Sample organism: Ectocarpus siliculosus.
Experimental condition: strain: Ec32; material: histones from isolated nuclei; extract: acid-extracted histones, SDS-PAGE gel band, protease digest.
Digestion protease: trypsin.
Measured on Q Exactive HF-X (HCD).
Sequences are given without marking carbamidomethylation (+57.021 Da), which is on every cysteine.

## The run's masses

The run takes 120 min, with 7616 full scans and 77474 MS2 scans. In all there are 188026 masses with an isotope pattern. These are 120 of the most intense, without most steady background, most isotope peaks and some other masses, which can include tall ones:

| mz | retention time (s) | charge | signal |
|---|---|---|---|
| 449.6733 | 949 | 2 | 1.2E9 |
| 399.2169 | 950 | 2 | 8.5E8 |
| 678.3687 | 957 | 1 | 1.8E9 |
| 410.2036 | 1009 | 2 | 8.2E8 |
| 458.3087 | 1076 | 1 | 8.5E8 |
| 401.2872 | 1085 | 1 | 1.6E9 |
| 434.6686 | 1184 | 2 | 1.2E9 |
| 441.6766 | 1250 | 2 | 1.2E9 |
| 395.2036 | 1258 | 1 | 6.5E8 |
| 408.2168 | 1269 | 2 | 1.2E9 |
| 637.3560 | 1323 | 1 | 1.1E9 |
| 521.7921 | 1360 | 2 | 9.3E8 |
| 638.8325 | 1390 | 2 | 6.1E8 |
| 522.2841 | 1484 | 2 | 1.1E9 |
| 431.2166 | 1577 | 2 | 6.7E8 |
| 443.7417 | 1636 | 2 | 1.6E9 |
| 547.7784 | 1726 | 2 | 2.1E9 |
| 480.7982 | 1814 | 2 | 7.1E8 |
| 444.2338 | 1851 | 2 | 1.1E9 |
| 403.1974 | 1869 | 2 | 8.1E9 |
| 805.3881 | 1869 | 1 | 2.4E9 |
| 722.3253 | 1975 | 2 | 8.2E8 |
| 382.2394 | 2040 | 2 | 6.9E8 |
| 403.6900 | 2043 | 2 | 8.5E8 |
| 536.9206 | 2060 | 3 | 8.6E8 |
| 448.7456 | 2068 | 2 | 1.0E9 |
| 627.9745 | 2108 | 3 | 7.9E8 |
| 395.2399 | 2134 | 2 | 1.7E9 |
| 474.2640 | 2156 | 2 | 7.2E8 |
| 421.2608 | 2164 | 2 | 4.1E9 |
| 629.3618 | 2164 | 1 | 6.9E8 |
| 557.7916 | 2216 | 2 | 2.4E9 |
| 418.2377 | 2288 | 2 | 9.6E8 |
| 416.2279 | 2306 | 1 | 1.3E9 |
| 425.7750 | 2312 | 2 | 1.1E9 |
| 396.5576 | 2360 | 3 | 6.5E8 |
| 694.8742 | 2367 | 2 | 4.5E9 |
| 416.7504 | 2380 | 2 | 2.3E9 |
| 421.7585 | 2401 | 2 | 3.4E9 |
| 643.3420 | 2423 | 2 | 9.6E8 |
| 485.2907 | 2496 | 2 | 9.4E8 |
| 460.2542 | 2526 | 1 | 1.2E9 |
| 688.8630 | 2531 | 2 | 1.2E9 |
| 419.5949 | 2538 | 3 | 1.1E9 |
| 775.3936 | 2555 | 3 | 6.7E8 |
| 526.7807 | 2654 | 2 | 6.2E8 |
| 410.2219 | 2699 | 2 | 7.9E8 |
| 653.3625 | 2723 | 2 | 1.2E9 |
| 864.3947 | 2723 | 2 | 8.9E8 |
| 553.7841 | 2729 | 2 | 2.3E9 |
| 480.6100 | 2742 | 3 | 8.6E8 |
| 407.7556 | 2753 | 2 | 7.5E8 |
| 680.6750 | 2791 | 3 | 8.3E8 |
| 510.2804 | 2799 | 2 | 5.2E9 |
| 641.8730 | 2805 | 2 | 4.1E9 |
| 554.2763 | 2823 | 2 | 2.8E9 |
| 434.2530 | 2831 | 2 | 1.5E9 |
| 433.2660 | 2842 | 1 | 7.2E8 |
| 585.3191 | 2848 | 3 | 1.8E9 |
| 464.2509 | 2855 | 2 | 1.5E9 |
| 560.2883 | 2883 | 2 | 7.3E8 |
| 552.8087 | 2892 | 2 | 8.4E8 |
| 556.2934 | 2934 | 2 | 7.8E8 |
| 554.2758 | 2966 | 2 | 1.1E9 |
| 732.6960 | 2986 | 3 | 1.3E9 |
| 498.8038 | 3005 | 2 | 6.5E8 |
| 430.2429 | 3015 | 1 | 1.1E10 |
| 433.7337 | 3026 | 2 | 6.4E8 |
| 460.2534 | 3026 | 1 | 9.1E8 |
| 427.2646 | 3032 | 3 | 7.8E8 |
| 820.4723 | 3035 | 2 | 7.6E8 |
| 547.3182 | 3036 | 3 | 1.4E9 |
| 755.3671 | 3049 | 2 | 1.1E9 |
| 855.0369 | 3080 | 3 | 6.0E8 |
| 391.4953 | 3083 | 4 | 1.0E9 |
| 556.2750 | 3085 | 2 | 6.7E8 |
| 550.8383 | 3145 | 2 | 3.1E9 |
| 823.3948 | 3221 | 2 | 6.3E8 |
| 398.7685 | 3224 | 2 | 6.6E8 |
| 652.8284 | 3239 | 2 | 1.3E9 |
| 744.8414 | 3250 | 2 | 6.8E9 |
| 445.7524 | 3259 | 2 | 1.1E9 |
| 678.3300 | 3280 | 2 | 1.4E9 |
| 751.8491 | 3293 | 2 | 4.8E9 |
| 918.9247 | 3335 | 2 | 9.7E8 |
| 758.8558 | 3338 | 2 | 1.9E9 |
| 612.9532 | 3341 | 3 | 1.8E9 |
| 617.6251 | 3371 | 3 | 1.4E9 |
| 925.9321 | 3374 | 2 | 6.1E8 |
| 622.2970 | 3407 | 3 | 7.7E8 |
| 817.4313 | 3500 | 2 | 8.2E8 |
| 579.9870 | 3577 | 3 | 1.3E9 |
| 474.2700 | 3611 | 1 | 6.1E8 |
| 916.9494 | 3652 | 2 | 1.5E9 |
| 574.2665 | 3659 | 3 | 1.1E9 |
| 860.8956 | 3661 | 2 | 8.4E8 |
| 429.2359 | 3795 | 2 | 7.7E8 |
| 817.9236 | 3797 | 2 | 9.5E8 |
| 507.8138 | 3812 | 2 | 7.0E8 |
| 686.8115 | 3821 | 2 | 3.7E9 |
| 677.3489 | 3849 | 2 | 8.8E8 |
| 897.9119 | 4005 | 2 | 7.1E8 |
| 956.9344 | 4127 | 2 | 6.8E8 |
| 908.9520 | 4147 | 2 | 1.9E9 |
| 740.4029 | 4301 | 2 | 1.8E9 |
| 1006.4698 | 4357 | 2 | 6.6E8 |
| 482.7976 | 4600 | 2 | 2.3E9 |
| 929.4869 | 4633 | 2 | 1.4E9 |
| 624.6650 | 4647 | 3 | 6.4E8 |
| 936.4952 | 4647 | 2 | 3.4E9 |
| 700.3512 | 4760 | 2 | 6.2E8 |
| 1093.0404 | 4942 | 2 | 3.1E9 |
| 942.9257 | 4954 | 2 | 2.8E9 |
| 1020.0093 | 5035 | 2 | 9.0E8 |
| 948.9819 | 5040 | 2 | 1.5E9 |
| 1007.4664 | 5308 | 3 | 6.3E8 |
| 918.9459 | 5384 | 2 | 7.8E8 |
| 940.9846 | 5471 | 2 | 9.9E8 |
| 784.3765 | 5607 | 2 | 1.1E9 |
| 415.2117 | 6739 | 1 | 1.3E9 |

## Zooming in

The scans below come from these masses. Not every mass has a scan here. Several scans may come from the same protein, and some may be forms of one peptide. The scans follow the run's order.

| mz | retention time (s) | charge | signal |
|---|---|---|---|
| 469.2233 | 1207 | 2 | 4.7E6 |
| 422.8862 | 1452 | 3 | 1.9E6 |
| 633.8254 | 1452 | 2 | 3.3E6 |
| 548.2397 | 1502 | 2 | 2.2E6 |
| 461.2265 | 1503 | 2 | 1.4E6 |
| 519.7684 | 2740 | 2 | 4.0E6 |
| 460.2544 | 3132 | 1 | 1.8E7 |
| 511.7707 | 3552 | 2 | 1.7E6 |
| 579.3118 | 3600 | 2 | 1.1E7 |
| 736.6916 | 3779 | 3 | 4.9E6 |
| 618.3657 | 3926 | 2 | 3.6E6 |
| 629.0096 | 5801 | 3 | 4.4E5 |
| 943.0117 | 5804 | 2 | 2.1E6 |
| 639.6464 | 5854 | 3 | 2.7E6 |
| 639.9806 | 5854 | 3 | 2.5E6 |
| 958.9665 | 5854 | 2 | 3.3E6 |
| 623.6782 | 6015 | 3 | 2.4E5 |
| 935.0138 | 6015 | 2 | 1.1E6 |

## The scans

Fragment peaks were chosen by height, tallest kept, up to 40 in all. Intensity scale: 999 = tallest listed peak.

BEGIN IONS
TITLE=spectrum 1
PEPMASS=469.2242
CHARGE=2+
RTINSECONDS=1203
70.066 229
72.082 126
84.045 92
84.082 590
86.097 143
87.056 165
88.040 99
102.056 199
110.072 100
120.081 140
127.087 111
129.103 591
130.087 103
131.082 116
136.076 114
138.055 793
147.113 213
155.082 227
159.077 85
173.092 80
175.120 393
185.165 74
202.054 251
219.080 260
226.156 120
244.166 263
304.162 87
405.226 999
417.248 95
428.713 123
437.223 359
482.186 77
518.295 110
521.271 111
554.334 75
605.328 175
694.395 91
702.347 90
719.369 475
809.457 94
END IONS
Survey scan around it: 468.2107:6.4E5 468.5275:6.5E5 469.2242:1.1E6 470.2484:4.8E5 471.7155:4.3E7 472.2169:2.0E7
Fragment annotation:
y1: 175.120
y2: 304.162
y3: 417.248
y4: 518.295
y5: 605.328
y6: 719.369
b2: 219.080
y6-NH3: 702.347
b2-CH4SO: 155.082
p-CH4SO++: 437.223
immonium E-H2O: 84.045
immonium L/I: 86.097
immonium N: 87.056
immonium E: 102.056
Sequences that fit:
1. AM(ox)NSTLER (0.99)
Source protein: Carboxyvinyl-carboxyphosphonate phosphorylmutase (Esi_0003_0046, D7FVV1)

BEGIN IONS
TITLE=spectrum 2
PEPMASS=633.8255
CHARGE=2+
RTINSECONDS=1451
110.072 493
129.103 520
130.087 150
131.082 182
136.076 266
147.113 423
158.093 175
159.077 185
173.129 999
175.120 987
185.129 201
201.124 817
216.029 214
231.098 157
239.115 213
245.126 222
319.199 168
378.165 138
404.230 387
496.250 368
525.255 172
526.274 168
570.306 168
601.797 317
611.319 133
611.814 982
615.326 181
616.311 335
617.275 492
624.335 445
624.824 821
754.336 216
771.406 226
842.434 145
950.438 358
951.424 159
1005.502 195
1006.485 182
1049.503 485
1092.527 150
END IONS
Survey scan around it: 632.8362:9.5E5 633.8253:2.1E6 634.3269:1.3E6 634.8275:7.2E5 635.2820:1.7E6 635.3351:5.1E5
Fragment annotation:
y1: 175.120
y4: 496.250
y6: 754.336
b2: 201.124
b7: 771.406
b8: 842.434
b9: 1005.502
b10: 1092.527
y1-NH3: 158.093
y2-NH3: 245.126
y8-NH3: 950.438
y9-NH3: 1049.503
y9-NH3++: 525.255
b6-H2O: 624.335
a2: 173.129
p-H2O++: 624.824
immonium Y: 136.076
Sequences that fit:
1. TVVGREEAYSR (0.99)
Source protein: Carboxyvinyl-carboxyphosphonate phosphorylmutase (Esi_0003_0046, D7FVV1)

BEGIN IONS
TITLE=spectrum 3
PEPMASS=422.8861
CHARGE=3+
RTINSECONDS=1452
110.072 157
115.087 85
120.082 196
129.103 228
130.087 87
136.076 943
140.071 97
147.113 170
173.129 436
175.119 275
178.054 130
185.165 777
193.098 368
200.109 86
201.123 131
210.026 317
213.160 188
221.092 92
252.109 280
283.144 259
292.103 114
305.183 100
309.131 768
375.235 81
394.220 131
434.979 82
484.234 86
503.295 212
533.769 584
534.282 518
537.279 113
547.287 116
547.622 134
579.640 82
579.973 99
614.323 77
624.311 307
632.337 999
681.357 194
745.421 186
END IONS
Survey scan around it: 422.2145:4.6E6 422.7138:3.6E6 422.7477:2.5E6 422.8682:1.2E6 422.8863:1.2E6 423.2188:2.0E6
Fragment annotation:
y1: 175.119
y8++: 484.234
y9++: 533.769
b2: 201.123
a2: 173.129
immonium Y: 136.076
Sequences that fit:
1. TVVGREEAYSR (0.90)
Source protein: Carboxyvinyl-carboxyphosphonate phosphorylmutase (Esi_0003_0046, D7FVV1)

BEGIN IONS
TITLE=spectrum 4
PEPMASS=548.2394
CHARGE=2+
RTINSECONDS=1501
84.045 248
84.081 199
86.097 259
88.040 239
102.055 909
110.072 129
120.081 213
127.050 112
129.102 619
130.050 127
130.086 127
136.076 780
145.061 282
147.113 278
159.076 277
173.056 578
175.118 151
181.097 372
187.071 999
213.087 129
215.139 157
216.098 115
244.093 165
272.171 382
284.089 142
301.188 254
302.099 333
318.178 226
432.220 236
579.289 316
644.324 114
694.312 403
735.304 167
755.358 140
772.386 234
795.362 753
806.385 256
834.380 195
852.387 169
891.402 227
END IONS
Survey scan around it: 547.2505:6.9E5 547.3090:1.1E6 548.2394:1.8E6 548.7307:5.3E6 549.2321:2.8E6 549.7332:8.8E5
Fragment annotation:
y1: 147.113
y3: 301.188
y6: 644.324
y7: 772.386
y1-H2O: 129.102
y1-NH3: 130.086
y7-NH3: 755.358
immonium E-H2O: 84.045
immonium K-NH3: 84.081
immonium D: 88.040
immonium E: 102.055
immonium Y: 136.076
Sequences that fit:
1. YCQEVDGPK (0.75)
Source protein: Carboxyvinyl-carboxyphosphonate phosphorylmutase (Esi_0003_0046, D7FVV1), if the peptide is right

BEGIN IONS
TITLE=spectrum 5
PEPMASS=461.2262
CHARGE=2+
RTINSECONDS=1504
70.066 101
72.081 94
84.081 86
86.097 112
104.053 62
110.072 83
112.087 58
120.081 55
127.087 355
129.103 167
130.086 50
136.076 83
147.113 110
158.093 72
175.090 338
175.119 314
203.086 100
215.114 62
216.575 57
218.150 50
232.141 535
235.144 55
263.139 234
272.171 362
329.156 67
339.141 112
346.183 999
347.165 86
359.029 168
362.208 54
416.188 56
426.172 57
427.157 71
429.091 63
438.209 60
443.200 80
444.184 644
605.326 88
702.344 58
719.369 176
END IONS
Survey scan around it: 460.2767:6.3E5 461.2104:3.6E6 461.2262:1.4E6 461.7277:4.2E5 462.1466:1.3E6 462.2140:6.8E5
Compared with scan 1, this peptide measures about 16.00 Da lighter. The peaks in common include scan 1's y1, y5 and y6. Shifted by that mass: scan 1's b2 to 203.086.
Fragment annotation:
y1: 175.119
y5: 605.326
y6: 719.369
b2: 203.086
y1-NH3: 158.093
y6-NH3: 702.344
a2: 175.090
immonium L/I: 86.097
immonium M: 104.053
immonium R-NH3: 112.087
Sequences that fit:
1. AMNSTLER (0.90)
Source protein: Carboxyvinyl-carboxyphosphonate phosphorylmutase (Esi_0003_0046, D7FVV1)

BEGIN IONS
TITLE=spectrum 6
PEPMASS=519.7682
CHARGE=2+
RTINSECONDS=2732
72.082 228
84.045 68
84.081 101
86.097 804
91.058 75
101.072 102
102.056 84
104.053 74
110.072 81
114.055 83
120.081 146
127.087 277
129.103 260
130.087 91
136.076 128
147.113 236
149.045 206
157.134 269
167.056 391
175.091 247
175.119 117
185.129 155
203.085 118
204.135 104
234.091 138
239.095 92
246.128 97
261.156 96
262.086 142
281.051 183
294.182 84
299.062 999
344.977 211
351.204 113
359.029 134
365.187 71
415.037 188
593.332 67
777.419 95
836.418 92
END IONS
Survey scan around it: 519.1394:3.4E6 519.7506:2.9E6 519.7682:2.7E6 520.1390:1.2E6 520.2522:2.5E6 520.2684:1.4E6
Fragment annotation:
y1: 147.113
y2: 204.135
y3: 351.204
y5: 593.332
b2: 185.129
y1-H2O: 129.103
y1-NH3: 130.087
a2: 157.134
immonium E-H2O: 84.045
immonium K-NH3: 84.081
immonium L/I: 86.097
immonium E: 102.056
immonium M: 104.053
immonium F: 120.081
Sequences that fit:
1. LANM(ox)LEFGK (0.99)
Source protein: Carboxyvinyl-carboxyphosphonate phosphorylmutase (Esi_0003_0046, D7FVV1)

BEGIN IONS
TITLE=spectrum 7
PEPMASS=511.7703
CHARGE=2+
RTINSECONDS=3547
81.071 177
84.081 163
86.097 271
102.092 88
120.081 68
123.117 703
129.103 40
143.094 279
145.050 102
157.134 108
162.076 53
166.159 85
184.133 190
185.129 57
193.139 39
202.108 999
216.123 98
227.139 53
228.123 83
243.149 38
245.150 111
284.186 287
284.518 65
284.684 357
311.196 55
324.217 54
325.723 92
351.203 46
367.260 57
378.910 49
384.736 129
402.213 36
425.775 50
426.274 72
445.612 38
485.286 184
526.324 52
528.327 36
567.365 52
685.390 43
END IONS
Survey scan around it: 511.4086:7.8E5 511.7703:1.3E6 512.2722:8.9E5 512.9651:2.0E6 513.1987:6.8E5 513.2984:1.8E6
Fragment annotation:
y3: 351.203
b2: 185.129
y1-H2O: 129.103
a2: 157.134
immonium K-NH3: 84.081
immonium L/I: 86.097
immonium F: 120.081
Sequences that fit:
1. LANMLEFGK (0.90)
Source protein: Carboxyvinyl-carboxyphosphonate phosphorylmutase (Esi_0003_0046, D7FVV1)

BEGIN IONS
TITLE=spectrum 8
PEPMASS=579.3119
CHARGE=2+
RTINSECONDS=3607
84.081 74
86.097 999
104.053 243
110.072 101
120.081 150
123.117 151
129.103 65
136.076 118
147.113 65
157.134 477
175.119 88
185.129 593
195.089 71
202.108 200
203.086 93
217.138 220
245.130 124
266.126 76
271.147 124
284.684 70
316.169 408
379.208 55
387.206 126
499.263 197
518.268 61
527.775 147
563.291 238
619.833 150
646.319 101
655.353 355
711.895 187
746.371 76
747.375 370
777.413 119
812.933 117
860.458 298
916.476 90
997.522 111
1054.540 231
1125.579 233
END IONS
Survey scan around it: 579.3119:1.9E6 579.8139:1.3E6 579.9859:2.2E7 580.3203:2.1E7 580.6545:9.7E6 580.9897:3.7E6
Fragment annotation:
y1: 175.119
y6: 746.371
y8: 916.476
immonium L/I: 86.097
Sequences that fit:
1. AGLGLEEALER (0.90)
Source protein: Carboxyvinyl-carboxyphosphonate phosphorylmutase (Esi_0003_0046, D7FVV1)
Probably co-isolated: IAMLAIAGHLTQQNTR, charge 3, m/z 579.99; its peaks: b2 185.129, b3 316.169, y4 518.268, y6 747.375, y7 860.458, y8 997.522, y9 1054.540, y10 1125.579

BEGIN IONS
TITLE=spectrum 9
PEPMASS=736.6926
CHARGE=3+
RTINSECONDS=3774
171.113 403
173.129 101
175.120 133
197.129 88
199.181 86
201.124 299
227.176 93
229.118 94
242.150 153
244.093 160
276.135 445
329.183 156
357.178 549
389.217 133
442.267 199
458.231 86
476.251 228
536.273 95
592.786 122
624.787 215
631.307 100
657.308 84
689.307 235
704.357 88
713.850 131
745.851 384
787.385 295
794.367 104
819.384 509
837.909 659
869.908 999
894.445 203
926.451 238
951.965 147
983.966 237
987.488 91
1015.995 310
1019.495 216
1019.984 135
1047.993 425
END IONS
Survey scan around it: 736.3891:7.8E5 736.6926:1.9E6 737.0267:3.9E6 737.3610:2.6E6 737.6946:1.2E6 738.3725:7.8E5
Fragment annotation:
y1: 175.120
y10++: 624.787
y11++: 689.307
y12++: 745.851
y13++: 819.384
y14++: 869.908
y15++: 926.451
y16++: 983.966
y18++: 1047.993
b2: 171.113
b3: 242.150
b4: 357.178
y10-CH4SO++: 592.786
y11-CH4SO++: 657.308
y12-CH4SO++: 713.850
y13-CH4SO++: 787.385
y14-CH4SO++: 837.909
y16-CH4SO++: 951.965
y18-CH4SO++: 1015.995
a4: 329.183
internal DI-CO: 201.124
internal DI: 229.118
internal GAD: 244.093
Sequences that fit:
1. IGADITFLEAPQSEEEM(ox)RR (0.99)
Source protein: Carboxyvinyl-carboxyphosphonate phosphorylmutase (Esi_0003_0046, D7FVV1)

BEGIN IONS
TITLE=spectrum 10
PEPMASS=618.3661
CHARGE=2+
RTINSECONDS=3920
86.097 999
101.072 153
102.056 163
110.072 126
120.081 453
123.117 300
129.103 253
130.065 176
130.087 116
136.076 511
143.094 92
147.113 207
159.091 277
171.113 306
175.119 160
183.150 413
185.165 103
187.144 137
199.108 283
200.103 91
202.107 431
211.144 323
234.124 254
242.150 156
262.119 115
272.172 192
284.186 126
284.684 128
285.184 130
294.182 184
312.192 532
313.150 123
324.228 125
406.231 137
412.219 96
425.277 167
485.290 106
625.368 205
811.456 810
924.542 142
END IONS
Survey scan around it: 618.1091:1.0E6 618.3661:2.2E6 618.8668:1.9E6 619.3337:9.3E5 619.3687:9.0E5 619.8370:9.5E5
Fragment annotation:
y1: 147.113
y7: 811.456
y7++: 406.231
y8: 924.542
b2: 199.108
b3: 312.192
b4: 425.277
y1-H2O: 129.103
y1-NH3: 130.087
b3-H2O: 294.182
a2: 171.113
internal PIL: 324.228
immonium L/I: 86.097
immonium E: 102.056
Sequences that fit:
1. TPILPPVELEK (0.90)
Source protein: Carboxyvinyl-carboxyphosphonate phosphorylmutase (Esi_0003_0046, D7FVV1)

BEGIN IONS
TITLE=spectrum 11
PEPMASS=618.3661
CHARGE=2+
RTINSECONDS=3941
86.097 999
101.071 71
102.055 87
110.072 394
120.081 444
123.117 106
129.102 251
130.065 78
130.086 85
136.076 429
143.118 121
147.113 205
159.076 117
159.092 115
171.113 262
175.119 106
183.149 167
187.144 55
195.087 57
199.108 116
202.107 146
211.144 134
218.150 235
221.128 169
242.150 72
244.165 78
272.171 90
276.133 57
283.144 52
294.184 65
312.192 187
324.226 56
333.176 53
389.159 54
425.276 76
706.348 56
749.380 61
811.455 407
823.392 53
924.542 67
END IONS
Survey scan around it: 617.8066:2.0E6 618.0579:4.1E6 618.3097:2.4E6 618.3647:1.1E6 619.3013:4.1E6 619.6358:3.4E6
Same precursor as scan 10 and at about the same time. Shared peaks include that scan's b2, b3, b4, y1, y7 and y8.
Fragment annotation:
y1: 147.113
y7: 811.455
y8: 924.542
b2: 199.108
b3: 312.192
b4: 425.276
y1-H2O: 129.102
y1-NH3: 130.086
b3-H2O: 294.184
a2: 171.113
internal PIL: 324.226
immonium L/I: 86.097
immonium E: 102.055
Sequences that fit:
1. TPILPPVELEK (0.90)
Source protein: Carboxyvinyl-carboxyphosphonate phosphorylmutase (Esi_0003_0046, D7FVV1)

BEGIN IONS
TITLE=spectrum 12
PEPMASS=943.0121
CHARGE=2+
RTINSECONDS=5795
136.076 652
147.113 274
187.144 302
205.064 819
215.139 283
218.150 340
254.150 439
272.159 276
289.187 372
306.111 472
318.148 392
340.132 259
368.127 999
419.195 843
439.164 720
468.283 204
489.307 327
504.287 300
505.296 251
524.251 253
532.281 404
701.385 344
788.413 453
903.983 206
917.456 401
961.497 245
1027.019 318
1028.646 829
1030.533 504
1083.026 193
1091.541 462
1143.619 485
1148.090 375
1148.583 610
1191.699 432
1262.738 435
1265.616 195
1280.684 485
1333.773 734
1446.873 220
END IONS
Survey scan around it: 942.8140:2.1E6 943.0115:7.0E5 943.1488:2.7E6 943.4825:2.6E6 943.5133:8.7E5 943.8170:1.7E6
Fragment annotation:
y1: 147.113
y5: 505.296
y11: 1191.699
y12: 1262.738
y13: 1333.773
b2: 205.064
b3: 368.127
b4: 439.164
a3: 340.132
immonium Y: 136.076
Sequences that fit:
1. M(ox)GYAIAAYPLSLLSASIK (0.99)
Source protein: Carboxyvinyl-carboxyphosphonate phosphorylmutase (Esi_0003_0046, D7FVV1)
Probably co-isolated: ITGM(ox)LLEMDNGELLHLLESPDSLAAK, charge 3, m/z 942.81; its peaks: b2 215.139, y2 218.150, b3 272.159, y3 289.187, b4 419.195, y5 489.307, b5 532.281, y7 701.385, y8 788.413, y9 917.456, y11 1143.619, y12 1280.684

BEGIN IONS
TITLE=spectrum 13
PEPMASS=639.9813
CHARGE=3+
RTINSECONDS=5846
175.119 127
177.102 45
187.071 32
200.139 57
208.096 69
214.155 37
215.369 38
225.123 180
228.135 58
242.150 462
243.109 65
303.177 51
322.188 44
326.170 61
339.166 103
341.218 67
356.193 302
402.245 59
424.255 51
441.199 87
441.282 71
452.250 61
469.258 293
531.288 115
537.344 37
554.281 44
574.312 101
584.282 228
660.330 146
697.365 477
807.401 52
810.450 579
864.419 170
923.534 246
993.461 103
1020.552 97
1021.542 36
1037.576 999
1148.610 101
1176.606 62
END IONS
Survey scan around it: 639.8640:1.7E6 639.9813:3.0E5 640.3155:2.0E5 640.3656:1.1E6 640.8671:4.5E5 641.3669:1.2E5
Fragment annotation:
y1: 175.119
y2: 303.177
y3: 402.245
y4: 531.288
y5: 660.330
y6: 807.401
y7: 864.419
y8: 993.461
Sequences that fit:
1. AGEPLDDLLEGFEEVQR via the M+1 peak (0.90)
Source protein: Carboxyvinyl-carboxyphosphonate phosphorylmutase (Esi_0003_0046, D7FVV1)

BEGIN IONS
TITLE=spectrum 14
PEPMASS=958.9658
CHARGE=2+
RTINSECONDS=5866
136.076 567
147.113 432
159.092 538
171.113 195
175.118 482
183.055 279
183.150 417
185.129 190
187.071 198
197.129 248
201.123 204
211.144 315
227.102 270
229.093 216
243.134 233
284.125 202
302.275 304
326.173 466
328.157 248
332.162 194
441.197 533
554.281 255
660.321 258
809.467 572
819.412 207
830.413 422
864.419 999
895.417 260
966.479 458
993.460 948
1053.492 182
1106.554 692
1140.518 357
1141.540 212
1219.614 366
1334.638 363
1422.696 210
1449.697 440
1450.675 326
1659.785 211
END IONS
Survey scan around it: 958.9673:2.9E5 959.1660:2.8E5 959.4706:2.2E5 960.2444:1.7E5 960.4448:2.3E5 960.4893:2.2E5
Fragment annotation:
y1: 175.118
y5: 660.321
y7: 864.419
y8: 993.460
y9: 1106.554
y10: 1219.614
y11: 1334.638
y12: 1449.697
y14++: 830.413
b10: 1053.492
internal GEP: 284.125
internal PLDD: 441.197
internal PLDDL: 554.281
Sequences that fit:
1. AGEPLDDLLEGFEEVQR (0.99)
Source protein: Carboxyvinyl-carboxyphosphonate phosphorylmutase (Esi_0003_0046, D7FVV1)

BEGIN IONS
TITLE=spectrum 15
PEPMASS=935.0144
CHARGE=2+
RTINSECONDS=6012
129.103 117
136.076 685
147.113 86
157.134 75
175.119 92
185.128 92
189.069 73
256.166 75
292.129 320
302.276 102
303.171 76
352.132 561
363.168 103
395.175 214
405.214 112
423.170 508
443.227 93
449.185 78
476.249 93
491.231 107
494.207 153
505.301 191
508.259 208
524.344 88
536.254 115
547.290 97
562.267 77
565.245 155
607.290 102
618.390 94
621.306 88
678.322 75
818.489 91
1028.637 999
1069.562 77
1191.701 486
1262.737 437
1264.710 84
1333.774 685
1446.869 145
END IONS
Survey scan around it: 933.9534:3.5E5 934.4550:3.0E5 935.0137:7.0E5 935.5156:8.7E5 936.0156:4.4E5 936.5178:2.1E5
Compared with scan 12, the neutral mass is about 16.00 Da lighter. Shared peaks include that scan's y1, y5, y11, y12 and y13. Shifted by that mass: that scan's b2 to 189.069, b3 to 352.132, b4 to 423.170.
Fragment annotation:
y1: 147.113
y5: 505.301
y10: 1028.637
y11: 1191.701
y12: 1262.737
y13: 1333.774
y14: 1446.869
b2: 189.069
b3: 352.132
b4: 423.170
b5: 536.254
b6: 607.290
b7: 678.322
y1-H2O: 129.103
a4: 395.175
a5: 508.259
internal AI-CO: 157.134
internal AI: 185.128
internal AIA: 256.166
internal GYA: 292.129
internal GYAI: 405.214
internal PLSLL: 524.344
immonium Y: 136.076
Sequences that fit:
1. MGYAIAAYPLSLLSASIK (0.99)
Source protein: Carboxyvinyl-carboxyphosphonate phosphorylmutase (Esi_0003_0046, D7FVV1)

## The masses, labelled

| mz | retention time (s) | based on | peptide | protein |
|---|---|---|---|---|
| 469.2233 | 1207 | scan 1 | AM(ox)NSTLER | Carboxyvinyl-carboxyphosphonate phosphorylmutase (D7FVV1) |
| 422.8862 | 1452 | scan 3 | TVVGREEAYSR | Carboxyvinyl-carboxyphosphonate phosphorylmutase (D7FVV1) |
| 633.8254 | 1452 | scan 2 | TVVGREEAYSR | Carboxyvinyl-carboxyphosphonate phosphorylmutase (D7FVV1) |
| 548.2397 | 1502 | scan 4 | YCQEVDGPK (uncertain) | Carboxyvinyl-carboxyphosphonate phosphorylmutase (D7FVV1), if the peptide is right |
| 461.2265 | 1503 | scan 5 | AMNSTLER | Carboxyvinyl-carboxyphosphonate phosphorylmutase (D7FVV1) |
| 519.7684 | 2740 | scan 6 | LANM(ox)LEFGK | Carboxyvinyl-carboxyphosphonate phosphorylmutase (D7FVV1) |
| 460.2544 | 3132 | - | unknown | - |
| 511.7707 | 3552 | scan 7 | LANMLEFGK | Carboxyvinyl-carboxyphosphonate phosphorylmutase (D7FVV1) |
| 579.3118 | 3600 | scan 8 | AGLGLEEALER | Carboxyvinyl-carboxyphosphonate phosphorylmutase (D7FVV1) |
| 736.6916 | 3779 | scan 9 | IGADITFLEAPQSEEEM(ox)RR | Carboxyvinyl-carboxyphosphonate phosphorylmutase (D7FVV1) |
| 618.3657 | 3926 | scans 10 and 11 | TPILPPVELEK | Carboxyvinyl-carboxyphosphonate phosphorylmutase (D7FVV1) |
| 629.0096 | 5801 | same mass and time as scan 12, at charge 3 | M(ox)GYAIAAYPLSLLSASIK | Carboxyvinyl-carboxyphosphonate phosphorylmutase (D7FVV1) |
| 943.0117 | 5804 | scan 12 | M(ox)GYAIAAYPLSLLSASIK | Carboxyvinyl-carboxyphosphonate phosphorylmutase (D7FVV1) |
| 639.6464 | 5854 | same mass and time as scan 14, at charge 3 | AGEPLDDLLEGFEEVQR | Carboxyvinyl-carboxyphosphonate phosphorylmutase (D7FVV1) |
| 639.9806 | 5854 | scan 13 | AGEPLDDLLEGFEEVQR via the M+1 peak | Carboxyvinyl-carboxyphosphonate phosphorylmutase (D7FVV1) |
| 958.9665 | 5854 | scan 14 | AGEPLDDLLEGFEEVQR | Carboxyvinyl-carboxyphosphonate phosphorylmutase (D7FVV1) |
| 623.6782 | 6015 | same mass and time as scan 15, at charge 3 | MGYAIAAYPLSLLSASIK | Carboxyvinyl-carboxyphosphonate phosphorylmutase (D7FVV1) |
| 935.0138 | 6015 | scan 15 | MGYAIAAYPLSLLSASIK | Carboxyvinyl-carboxyphosphonate phosphorylmutase (D7FVV1) |

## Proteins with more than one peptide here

- Scans 1, 2, 3, 5, 6, 7, 8, 9, 10, 11, 12, 13, 14 and 15: 8 peptides of Carboxyvinyl-carboxyphosphonate phosphorylmutase (Esi_0003_0046, D7FVV1). These scans cover residues 191-201, 225-235, 242-260, 270-315 and 318-334 of its 351 residues. Scan 4 may belong here too.